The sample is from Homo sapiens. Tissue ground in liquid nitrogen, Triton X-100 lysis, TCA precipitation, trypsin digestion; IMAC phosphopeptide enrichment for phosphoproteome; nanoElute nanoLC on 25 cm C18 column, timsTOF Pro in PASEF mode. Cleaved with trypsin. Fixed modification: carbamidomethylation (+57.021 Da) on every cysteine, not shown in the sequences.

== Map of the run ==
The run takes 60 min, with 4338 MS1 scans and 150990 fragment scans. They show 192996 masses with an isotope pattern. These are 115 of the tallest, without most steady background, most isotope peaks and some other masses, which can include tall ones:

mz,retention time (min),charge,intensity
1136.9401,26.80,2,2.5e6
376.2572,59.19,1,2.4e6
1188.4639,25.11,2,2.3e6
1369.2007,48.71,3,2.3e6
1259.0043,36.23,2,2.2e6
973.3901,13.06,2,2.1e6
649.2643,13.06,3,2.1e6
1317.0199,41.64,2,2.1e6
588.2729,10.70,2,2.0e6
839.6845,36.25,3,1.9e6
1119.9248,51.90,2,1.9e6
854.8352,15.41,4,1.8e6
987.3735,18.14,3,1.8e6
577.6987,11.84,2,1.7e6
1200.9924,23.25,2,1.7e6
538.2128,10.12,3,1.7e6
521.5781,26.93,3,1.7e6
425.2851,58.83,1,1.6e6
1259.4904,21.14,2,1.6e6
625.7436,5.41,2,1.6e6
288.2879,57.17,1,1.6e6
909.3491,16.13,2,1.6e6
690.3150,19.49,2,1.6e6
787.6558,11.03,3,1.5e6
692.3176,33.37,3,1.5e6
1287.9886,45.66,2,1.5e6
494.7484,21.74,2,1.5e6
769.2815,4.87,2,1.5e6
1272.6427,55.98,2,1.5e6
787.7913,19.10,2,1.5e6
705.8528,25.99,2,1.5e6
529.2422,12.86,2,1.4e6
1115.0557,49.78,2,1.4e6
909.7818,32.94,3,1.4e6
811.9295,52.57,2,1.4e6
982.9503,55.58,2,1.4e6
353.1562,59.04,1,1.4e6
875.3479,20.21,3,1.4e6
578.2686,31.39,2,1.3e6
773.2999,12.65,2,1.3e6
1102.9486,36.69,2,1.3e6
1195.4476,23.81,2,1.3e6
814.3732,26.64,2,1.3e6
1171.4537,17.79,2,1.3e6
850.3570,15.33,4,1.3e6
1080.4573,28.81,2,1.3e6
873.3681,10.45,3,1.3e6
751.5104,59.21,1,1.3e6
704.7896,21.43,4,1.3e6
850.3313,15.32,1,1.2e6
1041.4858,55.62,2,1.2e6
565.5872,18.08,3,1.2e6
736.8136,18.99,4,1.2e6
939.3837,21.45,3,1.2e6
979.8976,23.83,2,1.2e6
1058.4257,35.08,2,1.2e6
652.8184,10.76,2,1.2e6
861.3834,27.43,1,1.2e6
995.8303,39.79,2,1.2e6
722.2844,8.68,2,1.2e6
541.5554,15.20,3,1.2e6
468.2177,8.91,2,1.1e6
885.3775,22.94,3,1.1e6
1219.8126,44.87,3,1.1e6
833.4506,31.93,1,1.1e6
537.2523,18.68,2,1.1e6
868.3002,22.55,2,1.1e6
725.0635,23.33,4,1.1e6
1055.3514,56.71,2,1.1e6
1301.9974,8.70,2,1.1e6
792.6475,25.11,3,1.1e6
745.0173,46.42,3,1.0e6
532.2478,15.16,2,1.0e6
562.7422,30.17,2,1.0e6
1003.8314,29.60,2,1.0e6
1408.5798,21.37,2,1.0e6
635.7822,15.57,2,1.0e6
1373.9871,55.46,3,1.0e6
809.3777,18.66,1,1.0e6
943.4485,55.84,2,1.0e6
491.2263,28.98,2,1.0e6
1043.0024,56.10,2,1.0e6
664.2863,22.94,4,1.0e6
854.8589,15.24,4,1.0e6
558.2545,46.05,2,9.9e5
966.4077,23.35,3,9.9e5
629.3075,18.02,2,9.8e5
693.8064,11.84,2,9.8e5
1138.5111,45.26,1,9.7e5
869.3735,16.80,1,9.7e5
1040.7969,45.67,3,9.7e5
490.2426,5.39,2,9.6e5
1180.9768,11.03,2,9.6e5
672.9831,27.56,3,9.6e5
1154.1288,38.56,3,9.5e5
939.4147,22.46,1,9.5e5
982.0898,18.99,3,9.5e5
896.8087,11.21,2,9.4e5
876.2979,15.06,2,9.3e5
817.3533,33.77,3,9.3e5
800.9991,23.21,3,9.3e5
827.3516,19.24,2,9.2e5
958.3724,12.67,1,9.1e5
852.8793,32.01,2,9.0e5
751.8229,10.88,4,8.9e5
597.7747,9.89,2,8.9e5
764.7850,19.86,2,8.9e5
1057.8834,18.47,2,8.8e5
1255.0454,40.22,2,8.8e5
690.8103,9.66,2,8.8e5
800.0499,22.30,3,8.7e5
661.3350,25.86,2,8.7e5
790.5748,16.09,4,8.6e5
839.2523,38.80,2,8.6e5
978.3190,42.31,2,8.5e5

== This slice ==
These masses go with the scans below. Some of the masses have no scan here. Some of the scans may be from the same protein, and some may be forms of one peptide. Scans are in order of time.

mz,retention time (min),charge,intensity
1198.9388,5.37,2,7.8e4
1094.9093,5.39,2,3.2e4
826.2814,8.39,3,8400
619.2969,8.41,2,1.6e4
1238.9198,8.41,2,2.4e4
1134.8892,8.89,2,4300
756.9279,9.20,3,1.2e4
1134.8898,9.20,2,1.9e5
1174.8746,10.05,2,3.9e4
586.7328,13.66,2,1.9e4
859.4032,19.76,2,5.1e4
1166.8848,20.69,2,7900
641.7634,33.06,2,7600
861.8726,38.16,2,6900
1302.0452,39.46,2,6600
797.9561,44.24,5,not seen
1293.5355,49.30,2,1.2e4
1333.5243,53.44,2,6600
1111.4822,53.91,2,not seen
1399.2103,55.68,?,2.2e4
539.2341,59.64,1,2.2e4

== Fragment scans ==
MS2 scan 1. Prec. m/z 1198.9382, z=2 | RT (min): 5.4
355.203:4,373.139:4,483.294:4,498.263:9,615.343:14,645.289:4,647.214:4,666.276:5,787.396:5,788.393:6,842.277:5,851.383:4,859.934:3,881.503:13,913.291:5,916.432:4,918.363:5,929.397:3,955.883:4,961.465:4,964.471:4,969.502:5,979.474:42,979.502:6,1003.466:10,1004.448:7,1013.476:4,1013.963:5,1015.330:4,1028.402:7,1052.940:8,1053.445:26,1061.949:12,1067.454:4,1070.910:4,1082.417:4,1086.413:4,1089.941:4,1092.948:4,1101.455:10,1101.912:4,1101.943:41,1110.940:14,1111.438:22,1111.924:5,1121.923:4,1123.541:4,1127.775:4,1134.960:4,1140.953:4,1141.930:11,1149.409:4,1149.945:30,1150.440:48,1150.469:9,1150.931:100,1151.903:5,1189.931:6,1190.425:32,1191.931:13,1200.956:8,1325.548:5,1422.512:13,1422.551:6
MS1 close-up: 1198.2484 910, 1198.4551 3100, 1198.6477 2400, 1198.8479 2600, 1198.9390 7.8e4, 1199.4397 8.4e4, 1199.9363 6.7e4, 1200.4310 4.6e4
Peak annotations:
1150.931	parent-H3PO4(2+) iso2
1150.440	parent-H3PO4(2+) iso1
1190.425	parent-NH3(2+)
1149.945	parent-H3PO4(2+)
615.343	y5
1101.455	y10-NH3
1003.466	y9
1028.402	y19-H3PO4(2+)
1189.931	parent-H2O(2+)
787.396	y7
916.432	y8
483.294	y4-H2O
Possible peptides:
- ENQSEGKGS[Phospho]DS[Phospho]DSEGDNPEKK (confidence 0.40)
- ENQS[Phospho]EGKGSDS[Phospho]DSEGDNPEKK (confidence 0.25)
- ENQS[Phospho]EGKGS[Phospho]DSDSEGDNPEKK (confidence 0.10)
These differ only in where the modification sits.
Source protein: Vacuolar protein sorting-associated protein 4A (VPS4A, Q9UN37), if the peptide is right

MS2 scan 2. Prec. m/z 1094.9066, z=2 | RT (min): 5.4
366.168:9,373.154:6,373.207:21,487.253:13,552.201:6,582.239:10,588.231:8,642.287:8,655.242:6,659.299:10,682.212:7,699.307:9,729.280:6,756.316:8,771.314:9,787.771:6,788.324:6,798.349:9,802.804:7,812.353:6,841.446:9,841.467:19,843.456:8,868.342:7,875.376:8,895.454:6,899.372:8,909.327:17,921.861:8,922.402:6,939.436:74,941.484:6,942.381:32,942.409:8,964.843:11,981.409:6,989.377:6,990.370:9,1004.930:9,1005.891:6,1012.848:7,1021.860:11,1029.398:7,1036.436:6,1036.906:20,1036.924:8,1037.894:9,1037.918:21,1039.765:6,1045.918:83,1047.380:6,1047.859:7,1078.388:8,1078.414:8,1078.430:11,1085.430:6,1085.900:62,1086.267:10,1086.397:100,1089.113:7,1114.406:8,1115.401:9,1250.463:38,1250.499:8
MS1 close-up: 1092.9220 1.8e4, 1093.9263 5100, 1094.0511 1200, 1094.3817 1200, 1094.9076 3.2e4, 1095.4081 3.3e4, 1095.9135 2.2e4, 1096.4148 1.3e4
Peak annotations:
1086.397	parent-NH3(2+)
1045.918	parent-H3PO4(2+)
1085.900	parent-H2O(2+)
373.207	y3
909.327	y17(2+)
487.253	y4
964.843	y18-NH3(2+)
1021.860	b19(2+)
659.299	y6
771.314	y7-NH3
899.372	b9-H3PO4
756.316	b7-NH3
875.376	y8
588.231	b5
802.804	b16-H3PO4(2+)
1012.848	b19-H2O(2+)
812.353	b8-H2O
981.409	y19-H3PO4(2+)
Possible peptides:
- ENQSEGKGS[Phospho]DSDSEGDNPEK (confidence 0.50)
- ENQSEGKGSDS[Phospho]DSEGDNPEK (confidence 0.35)
These differ only in where the modification sits.
Source protein: Vacuolar protein sorting-associated protein 4A (VPS4A, Q9UN37)

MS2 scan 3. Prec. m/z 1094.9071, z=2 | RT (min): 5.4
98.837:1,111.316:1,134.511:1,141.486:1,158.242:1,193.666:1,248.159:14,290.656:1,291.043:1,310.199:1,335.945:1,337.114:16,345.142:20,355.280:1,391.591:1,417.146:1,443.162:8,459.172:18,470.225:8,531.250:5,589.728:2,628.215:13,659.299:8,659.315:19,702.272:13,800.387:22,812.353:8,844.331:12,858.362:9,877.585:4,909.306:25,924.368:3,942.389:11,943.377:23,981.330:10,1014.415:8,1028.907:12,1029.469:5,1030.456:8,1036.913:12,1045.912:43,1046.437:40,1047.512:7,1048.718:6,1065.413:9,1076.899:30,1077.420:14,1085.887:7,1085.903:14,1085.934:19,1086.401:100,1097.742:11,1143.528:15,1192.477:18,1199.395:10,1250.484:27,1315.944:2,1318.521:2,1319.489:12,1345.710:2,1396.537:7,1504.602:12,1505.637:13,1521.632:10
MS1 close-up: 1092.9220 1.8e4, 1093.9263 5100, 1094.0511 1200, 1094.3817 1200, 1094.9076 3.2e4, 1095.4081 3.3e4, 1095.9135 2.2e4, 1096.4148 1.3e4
Peak annotations:
1086.401	parent-NH3(2+)
1045.912	parent-H3PO4(2+)
1192.477	y11
1077.420	y10
1085.903	parent-H2O(2+)
1319.489	y13-NH3
1504.602	y15-NH3
1521.632	y15
858.362	y8-NH3
812.353	b8-H3PO4
470.225	y4-NH3
1014.415	b10-H3PO4
659.299	y6
924.368	y18-H3PO4(2+)
1318.521	y13-H2O
Possible peptides:
- ENQS[Phospho]EGKGSDSDSEGDNPEK (confidence 0.80)
- ENQSEGKGS[Phospho]DSDSEGDNPEK (confidence 0.10)
These differ only in where the modification sits.
Source protein: Vacuolar protein sorting-associated protein 4A (VPS4A, Q9UN37)

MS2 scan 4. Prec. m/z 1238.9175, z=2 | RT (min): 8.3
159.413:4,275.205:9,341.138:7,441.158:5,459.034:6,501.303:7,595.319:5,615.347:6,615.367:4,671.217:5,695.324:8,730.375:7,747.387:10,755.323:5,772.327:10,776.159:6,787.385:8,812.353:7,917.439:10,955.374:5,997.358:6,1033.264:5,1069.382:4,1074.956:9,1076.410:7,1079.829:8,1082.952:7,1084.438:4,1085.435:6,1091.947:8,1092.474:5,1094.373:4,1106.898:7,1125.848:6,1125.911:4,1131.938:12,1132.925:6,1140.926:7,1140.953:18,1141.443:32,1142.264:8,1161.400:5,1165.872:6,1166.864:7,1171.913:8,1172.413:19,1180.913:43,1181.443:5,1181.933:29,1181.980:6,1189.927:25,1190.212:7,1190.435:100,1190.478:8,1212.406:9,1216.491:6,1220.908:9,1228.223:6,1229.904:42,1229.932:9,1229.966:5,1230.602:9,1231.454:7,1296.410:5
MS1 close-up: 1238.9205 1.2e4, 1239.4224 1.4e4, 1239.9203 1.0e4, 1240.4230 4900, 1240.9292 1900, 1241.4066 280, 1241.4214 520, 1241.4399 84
Peak annotations:
1189.927	parent-H3PO4(2+)
1229.932	parent-H2O(2+)
275.205	y2
787.385	y7
730.375	y6
812.353	b8-H2O
501.303	y4
615.347	y5
997.358	b9
1165.872	b20(2+)
755.323	b7-H2O
1181.443	y10-NH3
1094.373	b10-H2O
Possible peptides:
- ENQSEGKGS[Phospho]DS[Phospho]DS[Phospho]EGDNPEKK (confidence 0.35)
- ENQS[Phospho]EGKGS[Phospho]DSDS[Phospho]EGDNPEKK (confidence 0.15)
- ENQS[Phospho]EGKGS[Phospho]DS[Phospho]DSEGDNPEKK (confidence 0.10)
- ENQS[Phospho]EGKGSDS[Phospho]DS[Phospho]EGDNPEKK (confidence 0.10)
These differ only in where the modification sits.
Source protein: Vacuolar protein sorting-associated protein 4A (VPS4A, Q9UN37), if the peptide is right

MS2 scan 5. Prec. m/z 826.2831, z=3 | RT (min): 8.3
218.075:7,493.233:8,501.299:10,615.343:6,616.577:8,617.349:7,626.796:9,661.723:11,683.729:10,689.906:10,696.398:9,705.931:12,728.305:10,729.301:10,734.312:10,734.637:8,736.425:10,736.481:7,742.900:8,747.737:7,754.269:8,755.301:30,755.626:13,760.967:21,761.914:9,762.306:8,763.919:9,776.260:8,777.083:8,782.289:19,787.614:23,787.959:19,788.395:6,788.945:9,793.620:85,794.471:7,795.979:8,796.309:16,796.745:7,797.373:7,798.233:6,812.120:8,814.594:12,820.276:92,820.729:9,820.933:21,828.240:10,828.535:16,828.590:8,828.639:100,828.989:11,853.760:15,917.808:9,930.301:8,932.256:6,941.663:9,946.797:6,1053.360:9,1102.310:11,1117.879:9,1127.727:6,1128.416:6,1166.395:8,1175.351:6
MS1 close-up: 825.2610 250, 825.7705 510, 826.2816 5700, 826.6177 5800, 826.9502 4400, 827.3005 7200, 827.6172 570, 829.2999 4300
Peak annotations:
820.276	parent-H2O(3+)
793.620	parent-H3PO4(3+)
501.299	y4
1053.360	y18(2+)
493.233	y9-H3PO4(2+)
796.745	b14-H3PO4(2+)
615.343	y5
Possible peptides:
- ENQS[Phospho]EGKGSDS[Phospho]DS[Phospho]EGDNPEKK (confidence 0.25)
- ENQSEGKGS[Phospho]DS[Phospho]DS[Phospho]EGDNPEKK (confidence 0.20)
- ENQS[Phospho]EGKGS[Phospho]DSDS[Phospho]EGDNPEKK (confidence 0.20)
These differ only in where the modification sits.
Source protein: Vacuolar protein sorting-associated protein 4A (VPS4A, Q9UN37), if the peptide is right

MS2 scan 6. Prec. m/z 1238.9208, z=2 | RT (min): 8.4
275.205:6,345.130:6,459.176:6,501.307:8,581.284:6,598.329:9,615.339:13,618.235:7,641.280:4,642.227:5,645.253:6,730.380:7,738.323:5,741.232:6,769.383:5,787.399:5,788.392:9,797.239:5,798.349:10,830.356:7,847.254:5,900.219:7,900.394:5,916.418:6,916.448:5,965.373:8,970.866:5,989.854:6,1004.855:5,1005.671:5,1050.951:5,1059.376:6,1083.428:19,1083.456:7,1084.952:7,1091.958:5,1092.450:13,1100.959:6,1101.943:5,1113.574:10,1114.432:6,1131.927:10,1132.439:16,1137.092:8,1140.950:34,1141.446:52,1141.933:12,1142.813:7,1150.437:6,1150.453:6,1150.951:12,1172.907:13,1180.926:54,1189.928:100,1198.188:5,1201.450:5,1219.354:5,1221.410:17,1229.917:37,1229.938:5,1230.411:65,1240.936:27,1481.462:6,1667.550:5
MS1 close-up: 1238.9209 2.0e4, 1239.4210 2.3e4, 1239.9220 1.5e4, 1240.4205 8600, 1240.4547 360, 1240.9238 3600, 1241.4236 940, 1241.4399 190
Peak annotations:
1189.928	parent-H3PO4(2+)
1230.411	parent-NH3(2+)
1229.917	parent-H2O(2+)
1083.428	y9
615.339	y5
598.329	y5-NH3
501.307	y4
730.380	y6
830.356	b8
459.176	b4
275.205	y2
645.253	b6
916.448	y8
769.383	y7-H2O
787.399	y7
Possible peptides:
- ENQSEGKGS[Phospho]DS[Phospho]DS[Phospho]EGDNPEKK (confidence 0.90)
Source protein: Vacuolar protein sorting-associated protein 4A (VPS4A, Q9UN37)

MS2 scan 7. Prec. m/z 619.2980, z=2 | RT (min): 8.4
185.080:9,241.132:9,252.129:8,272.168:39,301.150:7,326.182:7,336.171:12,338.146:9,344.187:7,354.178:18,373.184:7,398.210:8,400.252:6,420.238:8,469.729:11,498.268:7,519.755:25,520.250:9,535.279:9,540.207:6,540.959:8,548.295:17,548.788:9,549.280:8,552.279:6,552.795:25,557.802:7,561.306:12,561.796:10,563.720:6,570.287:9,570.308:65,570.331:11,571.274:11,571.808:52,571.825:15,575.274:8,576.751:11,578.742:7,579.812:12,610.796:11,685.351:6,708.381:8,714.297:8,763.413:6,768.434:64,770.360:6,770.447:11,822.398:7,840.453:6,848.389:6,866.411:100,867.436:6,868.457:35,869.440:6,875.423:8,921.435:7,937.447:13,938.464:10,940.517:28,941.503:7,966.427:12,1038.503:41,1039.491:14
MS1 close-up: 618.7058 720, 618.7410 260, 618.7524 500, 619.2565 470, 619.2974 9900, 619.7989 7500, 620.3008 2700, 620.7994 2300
Peak annotations:
866.411	y7
570.308	parent-H3PO4(2+)
768.434	y7-H3PO4
1038.503	y9
272.168	y2
868.457	b9-H3PO4
940.517	y9-H3PO4
519.755	y9(2+)
354.178	b4-H2O
937.447	y8
966.427	b9
570.331	y5-H3PO4
570.287	b6
420.238	y8-H3PO4(2+)
301.150	b3
552.279	b6-H2O
Possible peptides:
- AQTAPTKTS[Phospho]PR (confidence 0.95)
Source protein: E3 ubiquitin-protein ligase TRIP12 (TRIP12, Q14669)

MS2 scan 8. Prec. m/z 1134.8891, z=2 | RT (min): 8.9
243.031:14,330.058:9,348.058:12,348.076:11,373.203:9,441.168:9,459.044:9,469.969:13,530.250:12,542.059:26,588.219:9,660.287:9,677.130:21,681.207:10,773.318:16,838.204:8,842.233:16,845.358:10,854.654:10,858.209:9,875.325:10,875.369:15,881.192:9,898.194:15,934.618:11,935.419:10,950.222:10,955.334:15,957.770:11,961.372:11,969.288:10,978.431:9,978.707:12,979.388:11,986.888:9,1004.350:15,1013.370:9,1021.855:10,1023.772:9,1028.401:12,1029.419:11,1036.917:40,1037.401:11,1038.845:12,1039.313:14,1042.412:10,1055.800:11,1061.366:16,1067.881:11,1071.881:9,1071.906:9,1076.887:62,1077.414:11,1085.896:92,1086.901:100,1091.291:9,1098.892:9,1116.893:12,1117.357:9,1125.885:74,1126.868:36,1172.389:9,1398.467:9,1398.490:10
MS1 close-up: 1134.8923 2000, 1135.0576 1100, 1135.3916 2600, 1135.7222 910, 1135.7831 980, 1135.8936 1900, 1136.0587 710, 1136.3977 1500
Peak annotations:
1085.896	parent-H3PO4(2+)
1125.885	parent-H2O(2+)
1061.366	y19-H2O(2+)
1004.350	y18-H2O(2+)
875.369	y8
441.168	b4-H2O
588.219	b5
1398.467	y13-H3PO4
373.203	y3
1013.370	y18(2+)
Possible peptides:
- ENQSEGKGS[Phospho]DS[Phospho]DSEGDNPEK (confidence 0.55)
- ENQSEGKGS[Phospho]DSDS[Phospho]EGDNPEK (confidence 0.15)
- ENQSEGKGSDS[Phospho]DS[Phospho]EGDNPEK (confidence 0.10)
- ENQS[Phospho]EGKGS[Phospho]DSDSEGDNPEK (confidence 0.10)
These differ only in where the modification sits.
Source protein: Vacuolar protein sorting-associated protein 4A (VPS4A, Q9UN37)

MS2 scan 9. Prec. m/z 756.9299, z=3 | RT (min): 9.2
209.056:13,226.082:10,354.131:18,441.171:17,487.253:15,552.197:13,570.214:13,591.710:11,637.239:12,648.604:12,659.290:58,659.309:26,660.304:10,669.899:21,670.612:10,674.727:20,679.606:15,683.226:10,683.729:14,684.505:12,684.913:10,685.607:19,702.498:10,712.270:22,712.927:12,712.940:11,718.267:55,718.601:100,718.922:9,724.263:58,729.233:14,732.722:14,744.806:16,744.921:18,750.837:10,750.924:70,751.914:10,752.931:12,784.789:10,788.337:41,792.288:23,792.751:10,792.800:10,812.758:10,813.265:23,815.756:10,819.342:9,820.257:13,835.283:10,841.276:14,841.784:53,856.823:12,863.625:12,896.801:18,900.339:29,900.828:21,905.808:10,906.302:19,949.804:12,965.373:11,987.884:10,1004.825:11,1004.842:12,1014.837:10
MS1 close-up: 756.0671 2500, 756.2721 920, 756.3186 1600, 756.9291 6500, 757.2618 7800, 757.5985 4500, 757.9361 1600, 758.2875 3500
Peak annotations:
750.924	parent-H2O(3+)
724.263	parent-H3PO4(3+)
788.337	y7
900.339	y17-H3PO4(2+)
659.309	y6
792.288	y15-H3PO4(2+)
906.302	y16(2+) iso1
896.801	y16-H2O(2+)
441.171	b4-H2O
487.253	y4
841.276	y15(2+)
732.722	b13-NH3(2+)
570.214	b5-H2O
1004.842	y18-NH3(2+)
856.823	y16-H3PO4(2+)
812.758	y14(2+)
226.082	b2-H2O
905.808	y16(2+)
Possible peptides:
- ENQSEGKGS[Phospho]DS[Phospho]DSEGDNPEK (confidence 0.45)
- ENQSEGKGSDS[Phospho]DS[Phospho]EGDNPEK (confidence 0.25)
- ENQSEGKGS[Phospho]DSDS[Phospho]EGDNPEK (confidence 0.20)
These differ only in where the modification sits.
Source protein: Vacuolar protein sorting-associated protein 4A (VPS4A, Q9UN37)

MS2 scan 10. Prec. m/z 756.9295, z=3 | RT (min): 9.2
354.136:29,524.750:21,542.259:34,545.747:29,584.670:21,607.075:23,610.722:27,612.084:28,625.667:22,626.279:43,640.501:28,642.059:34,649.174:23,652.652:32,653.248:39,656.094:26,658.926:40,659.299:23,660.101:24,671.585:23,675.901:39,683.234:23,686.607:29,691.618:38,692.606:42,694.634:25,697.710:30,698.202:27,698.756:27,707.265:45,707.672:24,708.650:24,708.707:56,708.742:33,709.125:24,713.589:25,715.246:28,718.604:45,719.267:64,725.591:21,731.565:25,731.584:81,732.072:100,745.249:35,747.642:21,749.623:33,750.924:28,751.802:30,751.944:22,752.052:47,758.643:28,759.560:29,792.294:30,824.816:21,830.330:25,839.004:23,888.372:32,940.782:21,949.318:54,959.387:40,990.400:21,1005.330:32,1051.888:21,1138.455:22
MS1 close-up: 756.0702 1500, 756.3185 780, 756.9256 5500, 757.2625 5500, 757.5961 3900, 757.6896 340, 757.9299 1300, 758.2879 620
Peak annotations:
949.318	y17(2+)
675.901	y18(3+)
697.710	b12(2+)
792.294	y15-H3PO4(2+)
354.136	b3-H2O
750.924	parent-H2O(3+)
659.299	y6
990.400	y9
Possible peptides:
- ENQSEGKGS[Phospho]DS[Phospho]DSEGDNPEK (confidence 0.50)
- ENQS[Phospho]EGKGSDS[Phospho]DSEGDNPEK (confidence 0.10)
- ENQS[Phospho]EGKGS[Phospho]DSDSEGDNPEK (confidence 0.10)
- ENQSEGKGSDS[Phospho]DS[Phospho]EGDNPEK (confidence 0.10)
These differ only in where the modification sits.
Source protein: Vacuolar protein sorting-associated protein 4A (VPS4A, Q9UN37), if the peptide is right

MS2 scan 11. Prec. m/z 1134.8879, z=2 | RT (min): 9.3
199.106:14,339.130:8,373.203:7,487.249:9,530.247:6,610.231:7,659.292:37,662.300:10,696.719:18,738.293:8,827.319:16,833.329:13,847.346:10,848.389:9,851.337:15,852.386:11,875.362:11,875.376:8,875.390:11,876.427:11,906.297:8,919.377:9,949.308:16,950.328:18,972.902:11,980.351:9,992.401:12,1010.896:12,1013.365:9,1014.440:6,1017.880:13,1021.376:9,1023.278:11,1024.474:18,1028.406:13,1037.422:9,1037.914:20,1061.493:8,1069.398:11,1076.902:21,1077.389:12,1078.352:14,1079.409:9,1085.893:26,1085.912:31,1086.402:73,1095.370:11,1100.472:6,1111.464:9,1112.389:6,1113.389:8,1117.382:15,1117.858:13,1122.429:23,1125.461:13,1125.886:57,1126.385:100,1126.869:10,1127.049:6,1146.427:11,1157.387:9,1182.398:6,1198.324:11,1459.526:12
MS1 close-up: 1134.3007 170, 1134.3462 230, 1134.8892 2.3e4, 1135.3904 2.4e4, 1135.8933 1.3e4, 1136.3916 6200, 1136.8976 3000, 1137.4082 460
Peak annotations:
1126.385	parent-NH3(2+)
1125.886	parent-H2O(2+)
659.292	y6
1085.912	parent-H3PO4(2+)
949.308	y17(2+)
1095.370	b10-NH3
487.249	y4
980.351	b9-NH3
1021.376	y19-H3PO4(2+)
1013.365	y18(2+)
1157.387	y10
1113.389	b10 iso1
875.376	y8
373.203	y3
1112.389	b10
Possible peptides:
- ENQSEGKGS[Phospho]DS[Phospho]DSEGDNPEK (confidence 0.60)
- ENQS[Phospho]EGKGSDS[Phospho]DSEGDNPEK (confidence 0.20)
These differ only in where the modification sits.
Source protein: Vacuolar protein sorting-associated protein 4A (VPS4A, Q9UN37)

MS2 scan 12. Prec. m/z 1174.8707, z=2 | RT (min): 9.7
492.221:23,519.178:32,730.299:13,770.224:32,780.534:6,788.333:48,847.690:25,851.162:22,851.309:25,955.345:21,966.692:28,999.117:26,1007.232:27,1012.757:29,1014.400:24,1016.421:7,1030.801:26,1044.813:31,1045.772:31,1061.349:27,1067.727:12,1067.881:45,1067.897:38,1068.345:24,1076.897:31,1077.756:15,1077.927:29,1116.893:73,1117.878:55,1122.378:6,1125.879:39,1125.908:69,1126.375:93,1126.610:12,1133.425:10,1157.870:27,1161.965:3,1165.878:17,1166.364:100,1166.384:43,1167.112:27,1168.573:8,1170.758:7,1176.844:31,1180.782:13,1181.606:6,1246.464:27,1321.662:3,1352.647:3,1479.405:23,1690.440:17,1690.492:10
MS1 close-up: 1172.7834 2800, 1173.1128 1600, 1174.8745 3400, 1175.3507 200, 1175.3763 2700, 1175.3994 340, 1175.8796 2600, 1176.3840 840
Peak annotations:
1166.364	parent-NH3(2+)
1126.375	parent-H3PO4(2+) iso1
788.333	y7
1166.384	parent-H2O(2+) iso1
1125.879	parent-H3PO4(2+)
1044.813	y18-NH3(2+)
1061.349	y19-H3PO4(2+)
1014.400	b10-H3PO4
955.345	y8
1165.878	parent-H2O(2+)
1690.440	b14
Possible peptides:
- ENQSEGKGS[Phospho]DS[Phospho]DS[Phospho]EGDNPEK (confidence 0.40)
- ENQS[Phospho]EGKGSDS[Phospho]DS[Phospho]EGDNPEK (confidence 0.15)
- ENQS[Phospho]EGKGS[Phospho]DSDS[Phospho]EGDNPEK (confidence 0.05)
These differ only in where the modification sits.
Source protein: Vacuolar protein sorting-associated protein 4A (VPS4A, Q9UN37), if the peptide is right

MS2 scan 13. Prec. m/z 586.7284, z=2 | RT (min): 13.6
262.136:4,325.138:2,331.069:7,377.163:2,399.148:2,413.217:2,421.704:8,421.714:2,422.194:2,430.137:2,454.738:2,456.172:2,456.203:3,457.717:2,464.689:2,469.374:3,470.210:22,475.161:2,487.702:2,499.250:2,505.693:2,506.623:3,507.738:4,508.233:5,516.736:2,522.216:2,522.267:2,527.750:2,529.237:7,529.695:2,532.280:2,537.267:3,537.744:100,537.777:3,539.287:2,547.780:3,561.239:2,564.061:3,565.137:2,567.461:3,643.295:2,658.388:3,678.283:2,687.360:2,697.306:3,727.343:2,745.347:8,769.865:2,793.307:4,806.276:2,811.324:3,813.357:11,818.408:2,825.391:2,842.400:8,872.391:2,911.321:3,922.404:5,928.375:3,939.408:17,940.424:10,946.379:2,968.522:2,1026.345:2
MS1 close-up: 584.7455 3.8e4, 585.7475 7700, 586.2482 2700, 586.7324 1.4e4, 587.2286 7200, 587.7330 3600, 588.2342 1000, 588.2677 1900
Peak annotations:
537.744	parent-H3PO4(2+)
813.357	b7-H3PO4
842.400	y7
745.347	y6
421.704	y7(2+)
331.069	b2
262.136	y2
928.375	b8-H3PO4
911.321	b7
727.343	y6-H2O
377.163	y3
456.172	b7(2+)
1026.345	b8
475.161	y4-NH3
464.689	b8-H3PO4(2+)
Possible peptides:
- YS[Phospho]PPRDDDK (confidence 0.95)
Source protein: E3 ubiquitin-protein ligase TRIP12 (TRIP12, Q14669)

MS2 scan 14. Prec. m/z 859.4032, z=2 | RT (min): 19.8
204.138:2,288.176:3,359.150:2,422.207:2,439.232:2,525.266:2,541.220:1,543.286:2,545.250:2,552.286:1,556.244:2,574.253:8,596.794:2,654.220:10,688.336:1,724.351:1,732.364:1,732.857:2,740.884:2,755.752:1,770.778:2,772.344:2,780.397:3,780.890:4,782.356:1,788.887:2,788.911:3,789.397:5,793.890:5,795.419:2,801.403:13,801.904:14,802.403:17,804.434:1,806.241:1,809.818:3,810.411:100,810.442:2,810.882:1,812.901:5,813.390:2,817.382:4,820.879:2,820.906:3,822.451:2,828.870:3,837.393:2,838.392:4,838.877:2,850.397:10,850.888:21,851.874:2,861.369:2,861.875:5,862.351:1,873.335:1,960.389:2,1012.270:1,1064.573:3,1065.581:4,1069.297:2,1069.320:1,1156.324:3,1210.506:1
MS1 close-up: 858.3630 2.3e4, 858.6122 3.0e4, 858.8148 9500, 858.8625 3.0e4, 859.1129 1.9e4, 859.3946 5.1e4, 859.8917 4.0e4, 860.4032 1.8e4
Peak annotations:
810.411	parent-H3PO4(2+)
850.888	parent-NH3(2+)
654.220	b5
850.397	parent-H2O(2+)
1065.581	y9 iso1
1064.573	y9
556.244	b5-H3PO4
439.232	y3
772.344	b13(2+)
422.207	y3-NH3
732.364	y13-H3PO4(2+)
804.434	y7-NH3
Possible peptides:
- RNS[Phospho]TDSRPVSVTYR (confidence 0.35)
- RNSTDSRPVS[Phospho]VTYR (confidence 0.25)
- RNST[Phospho]DSRPVSVTYR (confidence 0.15)
- RNSTDS[Phospho]RPVSVTYR (confidence 0.10)
These differ only in where the modification sits.
Source protein: WD repeat-containing protein 20 (WDR20, Q8TBZ3)

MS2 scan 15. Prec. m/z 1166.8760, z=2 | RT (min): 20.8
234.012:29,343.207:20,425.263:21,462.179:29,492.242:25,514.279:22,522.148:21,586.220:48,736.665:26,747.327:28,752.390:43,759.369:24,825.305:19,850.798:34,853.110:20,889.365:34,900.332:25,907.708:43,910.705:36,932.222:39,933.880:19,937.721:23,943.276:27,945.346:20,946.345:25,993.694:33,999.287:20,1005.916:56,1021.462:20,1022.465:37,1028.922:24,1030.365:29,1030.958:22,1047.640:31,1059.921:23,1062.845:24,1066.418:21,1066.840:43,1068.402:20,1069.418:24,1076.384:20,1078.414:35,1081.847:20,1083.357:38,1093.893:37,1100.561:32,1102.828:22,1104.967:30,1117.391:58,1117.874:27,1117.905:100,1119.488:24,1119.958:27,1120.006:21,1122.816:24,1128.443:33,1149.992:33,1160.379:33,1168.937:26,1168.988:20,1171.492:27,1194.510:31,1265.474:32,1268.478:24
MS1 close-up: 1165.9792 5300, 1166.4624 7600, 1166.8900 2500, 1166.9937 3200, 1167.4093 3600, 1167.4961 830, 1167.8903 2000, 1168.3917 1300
Peak annotations: none
Possible peptides: no confident match

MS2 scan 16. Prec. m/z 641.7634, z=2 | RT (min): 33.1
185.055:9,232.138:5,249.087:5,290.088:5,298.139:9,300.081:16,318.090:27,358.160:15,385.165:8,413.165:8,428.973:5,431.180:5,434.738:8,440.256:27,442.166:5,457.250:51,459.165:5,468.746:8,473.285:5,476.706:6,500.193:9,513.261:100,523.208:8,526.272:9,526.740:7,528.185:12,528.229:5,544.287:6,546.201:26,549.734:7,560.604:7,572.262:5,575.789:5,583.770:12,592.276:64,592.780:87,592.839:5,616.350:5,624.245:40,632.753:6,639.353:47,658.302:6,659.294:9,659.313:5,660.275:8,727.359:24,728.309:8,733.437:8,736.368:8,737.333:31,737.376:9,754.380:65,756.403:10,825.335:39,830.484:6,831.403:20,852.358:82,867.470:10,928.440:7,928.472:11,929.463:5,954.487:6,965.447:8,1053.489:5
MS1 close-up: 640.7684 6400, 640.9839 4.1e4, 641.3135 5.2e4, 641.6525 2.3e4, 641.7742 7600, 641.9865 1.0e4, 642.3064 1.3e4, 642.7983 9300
Peak annotations:
592.780	parent-H3PO4(2+)
852.358	y7
754.380	y7-H3PO4
457.250	y4
639.353	y6-H3PO4
624.245	y5
737.333	y6
318.090	b3
546.201	b5
300.081	b3-H2O
528.185	b5-H2O
867.470	y8-H3PO4
659.294	b6
526.272	y5-H3PO4
413.165	b4-H2O
965.447	y8
728.309	b7-H3PO4
526.740	y9(2+)
632.753	parent-H2O(2+)
954.487	y9-H3PO4
232.138	y2
431.180	b4
Possible peptides:
- DDSLDLS[Phospho]PQGR (confidence 0.99)
Source protein: E3 ubiquitin-protein ligase TRIP12 (TRIP12, Q14669)

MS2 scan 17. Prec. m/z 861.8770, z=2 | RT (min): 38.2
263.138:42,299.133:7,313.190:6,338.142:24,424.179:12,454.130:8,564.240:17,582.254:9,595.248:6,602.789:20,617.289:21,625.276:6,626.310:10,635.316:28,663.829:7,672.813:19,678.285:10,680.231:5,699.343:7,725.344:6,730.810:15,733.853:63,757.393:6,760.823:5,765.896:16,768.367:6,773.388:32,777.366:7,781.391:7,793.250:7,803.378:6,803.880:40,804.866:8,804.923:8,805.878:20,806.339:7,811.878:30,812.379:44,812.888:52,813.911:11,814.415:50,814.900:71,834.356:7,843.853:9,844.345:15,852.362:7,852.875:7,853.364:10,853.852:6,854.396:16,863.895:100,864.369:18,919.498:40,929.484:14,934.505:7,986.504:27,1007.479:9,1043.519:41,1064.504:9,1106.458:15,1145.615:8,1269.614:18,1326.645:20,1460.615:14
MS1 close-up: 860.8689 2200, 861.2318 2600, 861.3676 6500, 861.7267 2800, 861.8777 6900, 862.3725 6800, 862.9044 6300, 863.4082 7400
Peak annotations:
733.853	y15-H3PO4(2+)
812.888	parent-H3PO4(2+)
263.138	y2
1043.519	y10
773.388	y6
635.316	y12(2+)
986.504	y9
617.289	y5
1326.645	y13
1269.614	y12
730.810	b15(2+)
1106.458	b12
1460.615	b15
929.484	y8
626.310	y12-H2O(2+)
853.364	parent-NH3(2+)
582.254	b7-H3PO4
454.130	b5
852.875	parent-H2O(2+)
699.343	y14(2+)
777.366	y16-H3PO4(2+)
663.829	y13(2+)
299.133	b4-H3PO4
680.231	b7
Possible peptides:
- ASS[Phospho]AGPEGGGVRPEQPF (confidence 0.80)
- AS[Phospho]SAGPEGGGVRPEQPF (confidence 0.20)
These differ only in where the modification sits.
Source protein: WD repeat-containing protein 91 (WDR91, A4D1P6)

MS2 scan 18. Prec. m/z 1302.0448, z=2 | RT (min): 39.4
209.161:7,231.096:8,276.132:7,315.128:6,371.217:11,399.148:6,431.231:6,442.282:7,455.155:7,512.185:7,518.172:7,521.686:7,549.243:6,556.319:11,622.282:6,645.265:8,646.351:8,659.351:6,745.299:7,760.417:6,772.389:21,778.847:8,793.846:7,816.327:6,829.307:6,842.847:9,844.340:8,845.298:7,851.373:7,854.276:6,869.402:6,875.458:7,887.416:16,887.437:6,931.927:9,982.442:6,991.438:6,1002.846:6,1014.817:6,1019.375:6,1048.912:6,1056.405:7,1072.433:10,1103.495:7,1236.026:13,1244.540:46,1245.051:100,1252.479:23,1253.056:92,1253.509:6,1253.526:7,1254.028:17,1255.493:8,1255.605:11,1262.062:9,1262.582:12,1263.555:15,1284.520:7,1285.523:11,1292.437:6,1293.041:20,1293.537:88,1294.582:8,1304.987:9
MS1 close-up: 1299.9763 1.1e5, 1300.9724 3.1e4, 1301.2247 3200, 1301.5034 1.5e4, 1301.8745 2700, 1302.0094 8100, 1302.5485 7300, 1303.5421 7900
Peak annotations:
1253.056	parent-H3PO4(2+)
1293.537	parent-NH3(2+)
1252.479	y11-H2O
772.389	y7
1293.041	parent-H2O(2+)
887.416	y8
556.319	y5
842.847	y14(2+)
442.282	y4
1103.495	y10
851.373	y15-H3PO4(2+)
276.132	b2
793.846	y14-H3PO4(2+)
869.402	y8-H2O
Possible peptides:
- QFSIQAEDERES[Phospho]TDDESNPLGR (confidence 0.85)
- QFSIQAEDEREST[Phospho]DDESNPLGR (confidence 0.05)
These differ only in where the modification sits.
Source protein: E3 ubiquitin-protein ligase TRIP12 (TRIP12, Q14669)

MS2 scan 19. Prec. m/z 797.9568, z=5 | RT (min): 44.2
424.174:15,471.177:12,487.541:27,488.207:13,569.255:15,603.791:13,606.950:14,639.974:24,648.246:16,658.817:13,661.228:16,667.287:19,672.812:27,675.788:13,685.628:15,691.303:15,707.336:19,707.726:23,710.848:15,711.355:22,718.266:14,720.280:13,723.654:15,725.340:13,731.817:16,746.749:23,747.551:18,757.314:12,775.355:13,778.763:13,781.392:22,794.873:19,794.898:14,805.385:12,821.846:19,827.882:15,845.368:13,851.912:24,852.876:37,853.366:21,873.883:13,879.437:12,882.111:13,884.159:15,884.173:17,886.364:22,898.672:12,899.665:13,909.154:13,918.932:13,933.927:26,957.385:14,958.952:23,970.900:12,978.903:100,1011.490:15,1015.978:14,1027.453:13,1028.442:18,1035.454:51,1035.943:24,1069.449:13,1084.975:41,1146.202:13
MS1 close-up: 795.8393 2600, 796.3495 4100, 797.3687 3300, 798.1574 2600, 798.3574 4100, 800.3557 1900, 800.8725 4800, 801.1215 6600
Peak annotations:
978.903	y16(2+)
1035.454	y17(2+)
1084.975	y18(2+)
852.876	b17(2+)
958.952	b19(2+)
886.364	y14(2+)
821.846	y13(2+)
667.287	y11-NH3(2+)
723.654	y18(3+)
1027.453	y8
675.788	y11(2+)
757.314	y12(2+)
Possible peptides:
- ASS[Phospho]AGPEGGGVRPEQPFIVLGQEEYGEHHSSIMHCR (confidence 0.45)
- AS[Phospho]SAGPEGGGVRPEQPFIVLGQEEYGEHHSSIMHCR (confidence 0.45)
These differ only in where the modification sits.
Source protein: WD repeat-containing protein 91 (WDR91, A4D1P6)

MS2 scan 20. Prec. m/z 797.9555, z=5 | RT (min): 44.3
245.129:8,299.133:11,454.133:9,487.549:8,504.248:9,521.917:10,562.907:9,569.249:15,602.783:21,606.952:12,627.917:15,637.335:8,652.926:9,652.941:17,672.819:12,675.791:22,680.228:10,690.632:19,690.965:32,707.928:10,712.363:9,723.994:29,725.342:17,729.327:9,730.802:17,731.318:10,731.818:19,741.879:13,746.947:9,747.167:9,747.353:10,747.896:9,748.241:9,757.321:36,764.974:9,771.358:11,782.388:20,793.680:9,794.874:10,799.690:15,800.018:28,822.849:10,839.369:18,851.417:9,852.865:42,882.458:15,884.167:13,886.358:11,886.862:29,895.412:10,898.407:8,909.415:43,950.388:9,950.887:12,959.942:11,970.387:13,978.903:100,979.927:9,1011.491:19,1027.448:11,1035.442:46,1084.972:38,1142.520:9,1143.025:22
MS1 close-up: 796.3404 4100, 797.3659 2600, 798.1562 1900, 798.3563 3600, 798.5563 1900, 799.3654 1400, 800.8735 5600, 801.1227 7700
Peak annotations:
978.903	y16(2+)
1035.442	y17(2+)
909.415	b18(2+)
852.865	b17(2+)
1084.972	y18(2+)
757.321	y12(2+)
690.965	y17(3+) iso1
675.791	y11(2+)
690.632	y17(3+)
652.941	y16(3+)
730.802	b15(2+)
970.387	y16-NH3(2+)
950.887	y15(2+) iso1
886.358	y14(2+)
299.133	b4-H3PO4
1027.448	y8
680.228	b7
454.133	b5
950.388	y15(2+)
712.363	int(PEQPFI)
245.129	int(PF)
Possible peptides:
- ASS[Phospho]AGPEGGGVRPEQPFIVLGQEEYGEHHSSIMHCR (confidence 0.45)
- AS[Phospho]SAGPEGGGVRPEQPFIVLGQEEYGEHHSSIMHCR (confidence 0.45)
These differ only in where the modification sits.
Source protein: WD repeat-containing protein 91 (WDR91, A4D1P6)

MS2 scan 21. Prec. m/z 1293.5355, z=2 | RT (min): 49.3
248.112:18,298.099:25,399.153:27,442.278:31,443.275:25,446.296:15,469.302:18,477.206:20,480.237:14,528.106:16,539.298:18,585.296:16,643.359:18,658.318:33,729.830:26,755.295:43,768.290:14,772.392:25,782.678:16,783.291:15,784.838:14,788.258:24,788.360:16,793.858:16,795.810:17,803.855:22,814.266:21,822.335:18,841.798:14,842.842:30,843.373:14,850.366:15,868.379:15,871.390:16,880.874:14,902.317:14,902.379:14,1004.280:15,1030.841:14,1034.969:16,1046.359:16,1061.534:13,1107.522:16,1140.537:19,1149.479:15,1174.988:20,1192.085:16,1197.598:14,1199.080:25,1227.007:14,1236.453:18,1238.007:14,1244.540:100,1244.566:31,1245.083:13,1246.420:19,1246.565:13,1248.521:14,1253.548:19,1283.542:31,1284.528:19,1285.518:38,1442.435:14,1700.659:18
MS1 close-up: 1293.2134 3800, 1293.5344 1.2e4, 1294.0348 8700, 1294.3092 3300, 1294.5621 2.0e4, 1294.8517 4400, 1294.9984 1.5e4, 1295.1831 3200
Relative to scan 18, this peptide measures about 17.02 Da lighter. Recurring here: scan 18's y4, y7 and y14(2+).
Peak annotations:
1244.540	parent-H3PO4(2+)
658.318	b6
442.278	y4
842.842	y14(2+)
772.392	y7
1284.528	parent-H2O(2+)
643.359	y6
539.298	y5-NH3
793.858	y14-H3PO4(2+)
902.379	b8
1238.007	y21(2+)
841.798	b14-NH3(2+)
Possible peptides:
- [Gln->pyro-Glu]-QFSIQAEDERES[Phospho]TDDESNPLGR (confidence 0.60)
- [Gln->pyro-Glu]-QFSIQAEDEREST[Phospho]DDESNPLGR (confidence 0.30)
These differ only in where the modification sits.
Source protein: E3 ubiquitin-protein ligase TRIP12 (TRIP12, Q14669)

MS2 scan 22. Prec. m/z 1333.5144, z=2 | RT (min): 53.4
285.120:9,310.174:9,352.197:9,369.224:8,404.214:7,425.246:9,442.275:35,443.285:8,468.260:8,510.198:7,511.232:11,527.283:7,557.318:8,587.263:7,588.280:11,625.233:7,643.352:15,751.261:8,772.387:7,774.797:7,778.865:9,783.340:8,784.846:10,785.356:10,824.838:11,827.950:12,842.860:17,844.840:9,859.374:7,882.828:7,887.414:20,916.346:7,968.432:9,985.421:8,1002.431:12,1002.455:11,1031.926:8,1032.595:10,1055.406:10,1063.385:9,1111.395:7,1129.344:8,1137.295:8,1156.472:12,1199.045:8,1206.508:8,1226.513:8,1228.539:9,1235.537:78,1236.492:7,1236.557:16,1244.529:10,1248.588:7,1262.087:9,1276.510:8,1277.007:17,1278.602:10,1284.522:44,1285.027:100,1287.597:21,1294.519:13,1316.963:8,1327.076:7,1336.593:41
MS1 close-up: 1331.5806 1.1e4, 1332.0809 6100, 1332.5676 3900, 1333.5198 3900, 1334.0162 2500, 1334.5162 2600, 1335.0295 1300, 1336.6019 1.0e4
Peak annotations:
1285.027	parent-H3PO4(2+) iso1
1284.522	parent-H3PO4(2+)
442.275	y4
887.414	y8
643.352	y6
1002.455	y9
1055.406	y18-H3PO4(2+)
425.246	y4-NH3
985.421	y9-NH3
882.828	y14(2+)
772.387	y7
Possible peptides:
- [Gln->pyro-Glu]-QFSIQAEDERES[Phospho]T[Phospho]DDESNPLGR (confidence 0.40)
- [Gln->pyro-Glu]-QFS[Phospho]IQAEDERES[Phospho]TDDESNPLGR (confidence 0.30)
- [Gln->pyro-Glu]-QFS[Phospho]IQAEDEREST[Phospho]DDESNPLGR (confidence 0.20)
These differ only in where the modification sits.
Source protein: E3 ubiquitin-protein ligase TRIP12 (TRIP12, Q14669)

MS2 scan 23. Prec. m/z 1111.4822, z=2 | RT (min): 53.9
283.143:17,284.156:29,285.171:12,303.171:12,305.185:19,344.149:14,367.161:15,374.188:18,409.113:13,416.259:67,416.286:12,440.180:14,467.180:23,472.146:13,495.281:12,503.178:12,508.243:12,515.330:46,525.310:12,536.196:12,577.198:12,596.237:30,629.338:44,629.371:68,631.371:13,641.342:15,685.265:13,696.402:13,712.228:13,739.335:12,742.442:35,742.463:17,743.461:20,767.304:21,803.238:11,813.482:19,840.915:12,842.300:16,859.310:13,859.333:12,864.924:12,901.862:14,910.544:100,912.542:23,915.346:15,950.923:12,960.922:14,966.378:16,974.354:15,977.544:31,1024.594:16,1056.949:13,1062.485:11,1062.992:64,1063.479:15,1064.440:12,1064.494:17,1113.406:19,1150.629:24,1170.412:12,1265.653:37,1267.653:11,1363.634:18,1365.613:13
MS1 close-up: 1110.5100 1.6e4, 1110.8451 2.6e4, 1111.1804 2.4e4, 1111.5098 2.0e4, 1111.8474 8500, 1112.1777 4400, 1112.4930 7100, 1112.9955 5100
Peak annotations:
910.544	y8
629.371	y5
416.259	y3
515.330	y4
1265.653	y12-H3PO4
596.237	b5-H2O
1150.629	y11-H3PO4
813.482	y7
1363.634	y12
283.143	a2
742.463	y6
1024.594	y9
842.300	b7-NH3
974.354	b8
859.333	b7
739.335	y13-NH3(2+)
1062.485	parent-H3PO4(2+)
Possible peptides:
- YFSSENMDGS[Phospho]NPALNVLQR (confidence 0.99)
Source protein: E3 ubiquitin-protein ligase TRIP12 (TRIP12, Q14669)

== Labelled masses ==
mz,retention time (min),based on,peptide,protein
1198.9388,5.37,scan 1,ENQSEGKGS[Phospho]DS[Phospho]DSEGDNPEKK (only a guess),"VPS4A, if the peptide is right"
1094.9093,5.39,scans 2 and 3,ENQS[Phospho]EGKGSDSDSEGDNPEK (site uncertain),VPS4A
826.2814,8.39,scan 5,ENQS[Phospho]EGKGSDS[Phospho]DS[Phospho]EGDNPEKK (only a guess),"VPS4A, if the peptide is right"
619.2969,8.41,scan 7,AQTAPTKTS[Phospho]PR,TRIP12
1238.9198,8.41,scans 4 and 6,ENQSEGKGS[Phospho]DS[Phospho]DS[Phospho]EGDNPEKK,VPS4A
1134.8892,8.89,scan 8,ENQSEGKGS[Phospho]DS[Phospho]DSEGDNPEK (site uncertain),VPS4A
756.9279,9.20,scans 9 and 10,ENQSEGKGS[Phospho]DS[Phospho]DSEGDNPEK (uncertain),"VPS4A, if the peptide is right"
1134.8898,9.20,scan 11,ENQSEGKGS[Phospho]DS[Phospho]DSEGDNPEK (site uncertain),VPS4A
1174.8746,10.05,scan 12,ENQSEGKGS[Phospho]DS[Phospho]DS[Phospho]EGDNPEK (only a guess),"VPS4A, if the peptide is right"
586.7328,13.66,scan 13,YS[Phospho]PPRDDDK,TRIP12
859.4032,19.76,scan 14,RNS[Phospho]TDSRPVSVTYR (site uncertain),WDR20
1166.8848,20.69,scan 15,no label,-
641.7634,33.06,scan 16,DDSLDLS[Phospho]PQGR,TRIP12
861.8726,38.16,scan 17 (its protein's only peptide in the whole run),ASS[Phospho]AGPEGGGVRPEQPF (site uncertain),WDR91 (rests on one peptide)
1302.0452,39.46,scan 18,QFSIQAEDERES[Phospho]TDDESNPLGR (site uncertain),TRIP12
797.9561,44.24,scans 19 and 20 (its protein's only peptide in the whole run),ASS[Phospho]AGPEGGGVRPEQPFIVLGQEEYGEHHSSIMHCR (site uncertain),WDR91 (rests on one peptide)
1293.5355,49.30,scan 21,[Gln->pyro-Glu]-QFSIQAEDERES[Phospho]TDDESNPLGR (site uncertain),TRIP12
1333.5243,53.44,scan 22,[Gln->pyro-Glu]-QFSIQAEDERES[Phospho]T[Phospho]DDESNPLGR (site uncertain),TRIP12
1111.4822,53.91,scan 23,YFSSENMDGS[Phospho]NPALNVLQR,TRIP12
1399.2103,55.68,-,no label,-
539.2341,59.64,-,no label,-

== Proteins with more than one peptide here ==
- Scans 2, 3, 6, 8, 9 and 11: 2 peptides of Vacuolar protein sorting-associated protein 4A (VPS4A, Q9UN37). These scans cover residues 87-107 of its 437 residues. Scans 1, 4, 5, 10 and 12 may belong here too.
- Scans 7, 13, 16, 18, 21, 22 and 23: 5 peptides of E3 ubiquitin-protein ligase TRIP12 (TRIP12, Q14669). These scans cover residues 985-995, 1015-1023, 1104-1122, 1365-1386 and 1419-1429 of its 1992 residues.
- Scans 17, 19 and 20: 2 peptides of WD repeat-containing protein 91 (WDR91, A4D1P6). These scans cover residues 380-415 of its 747 residues.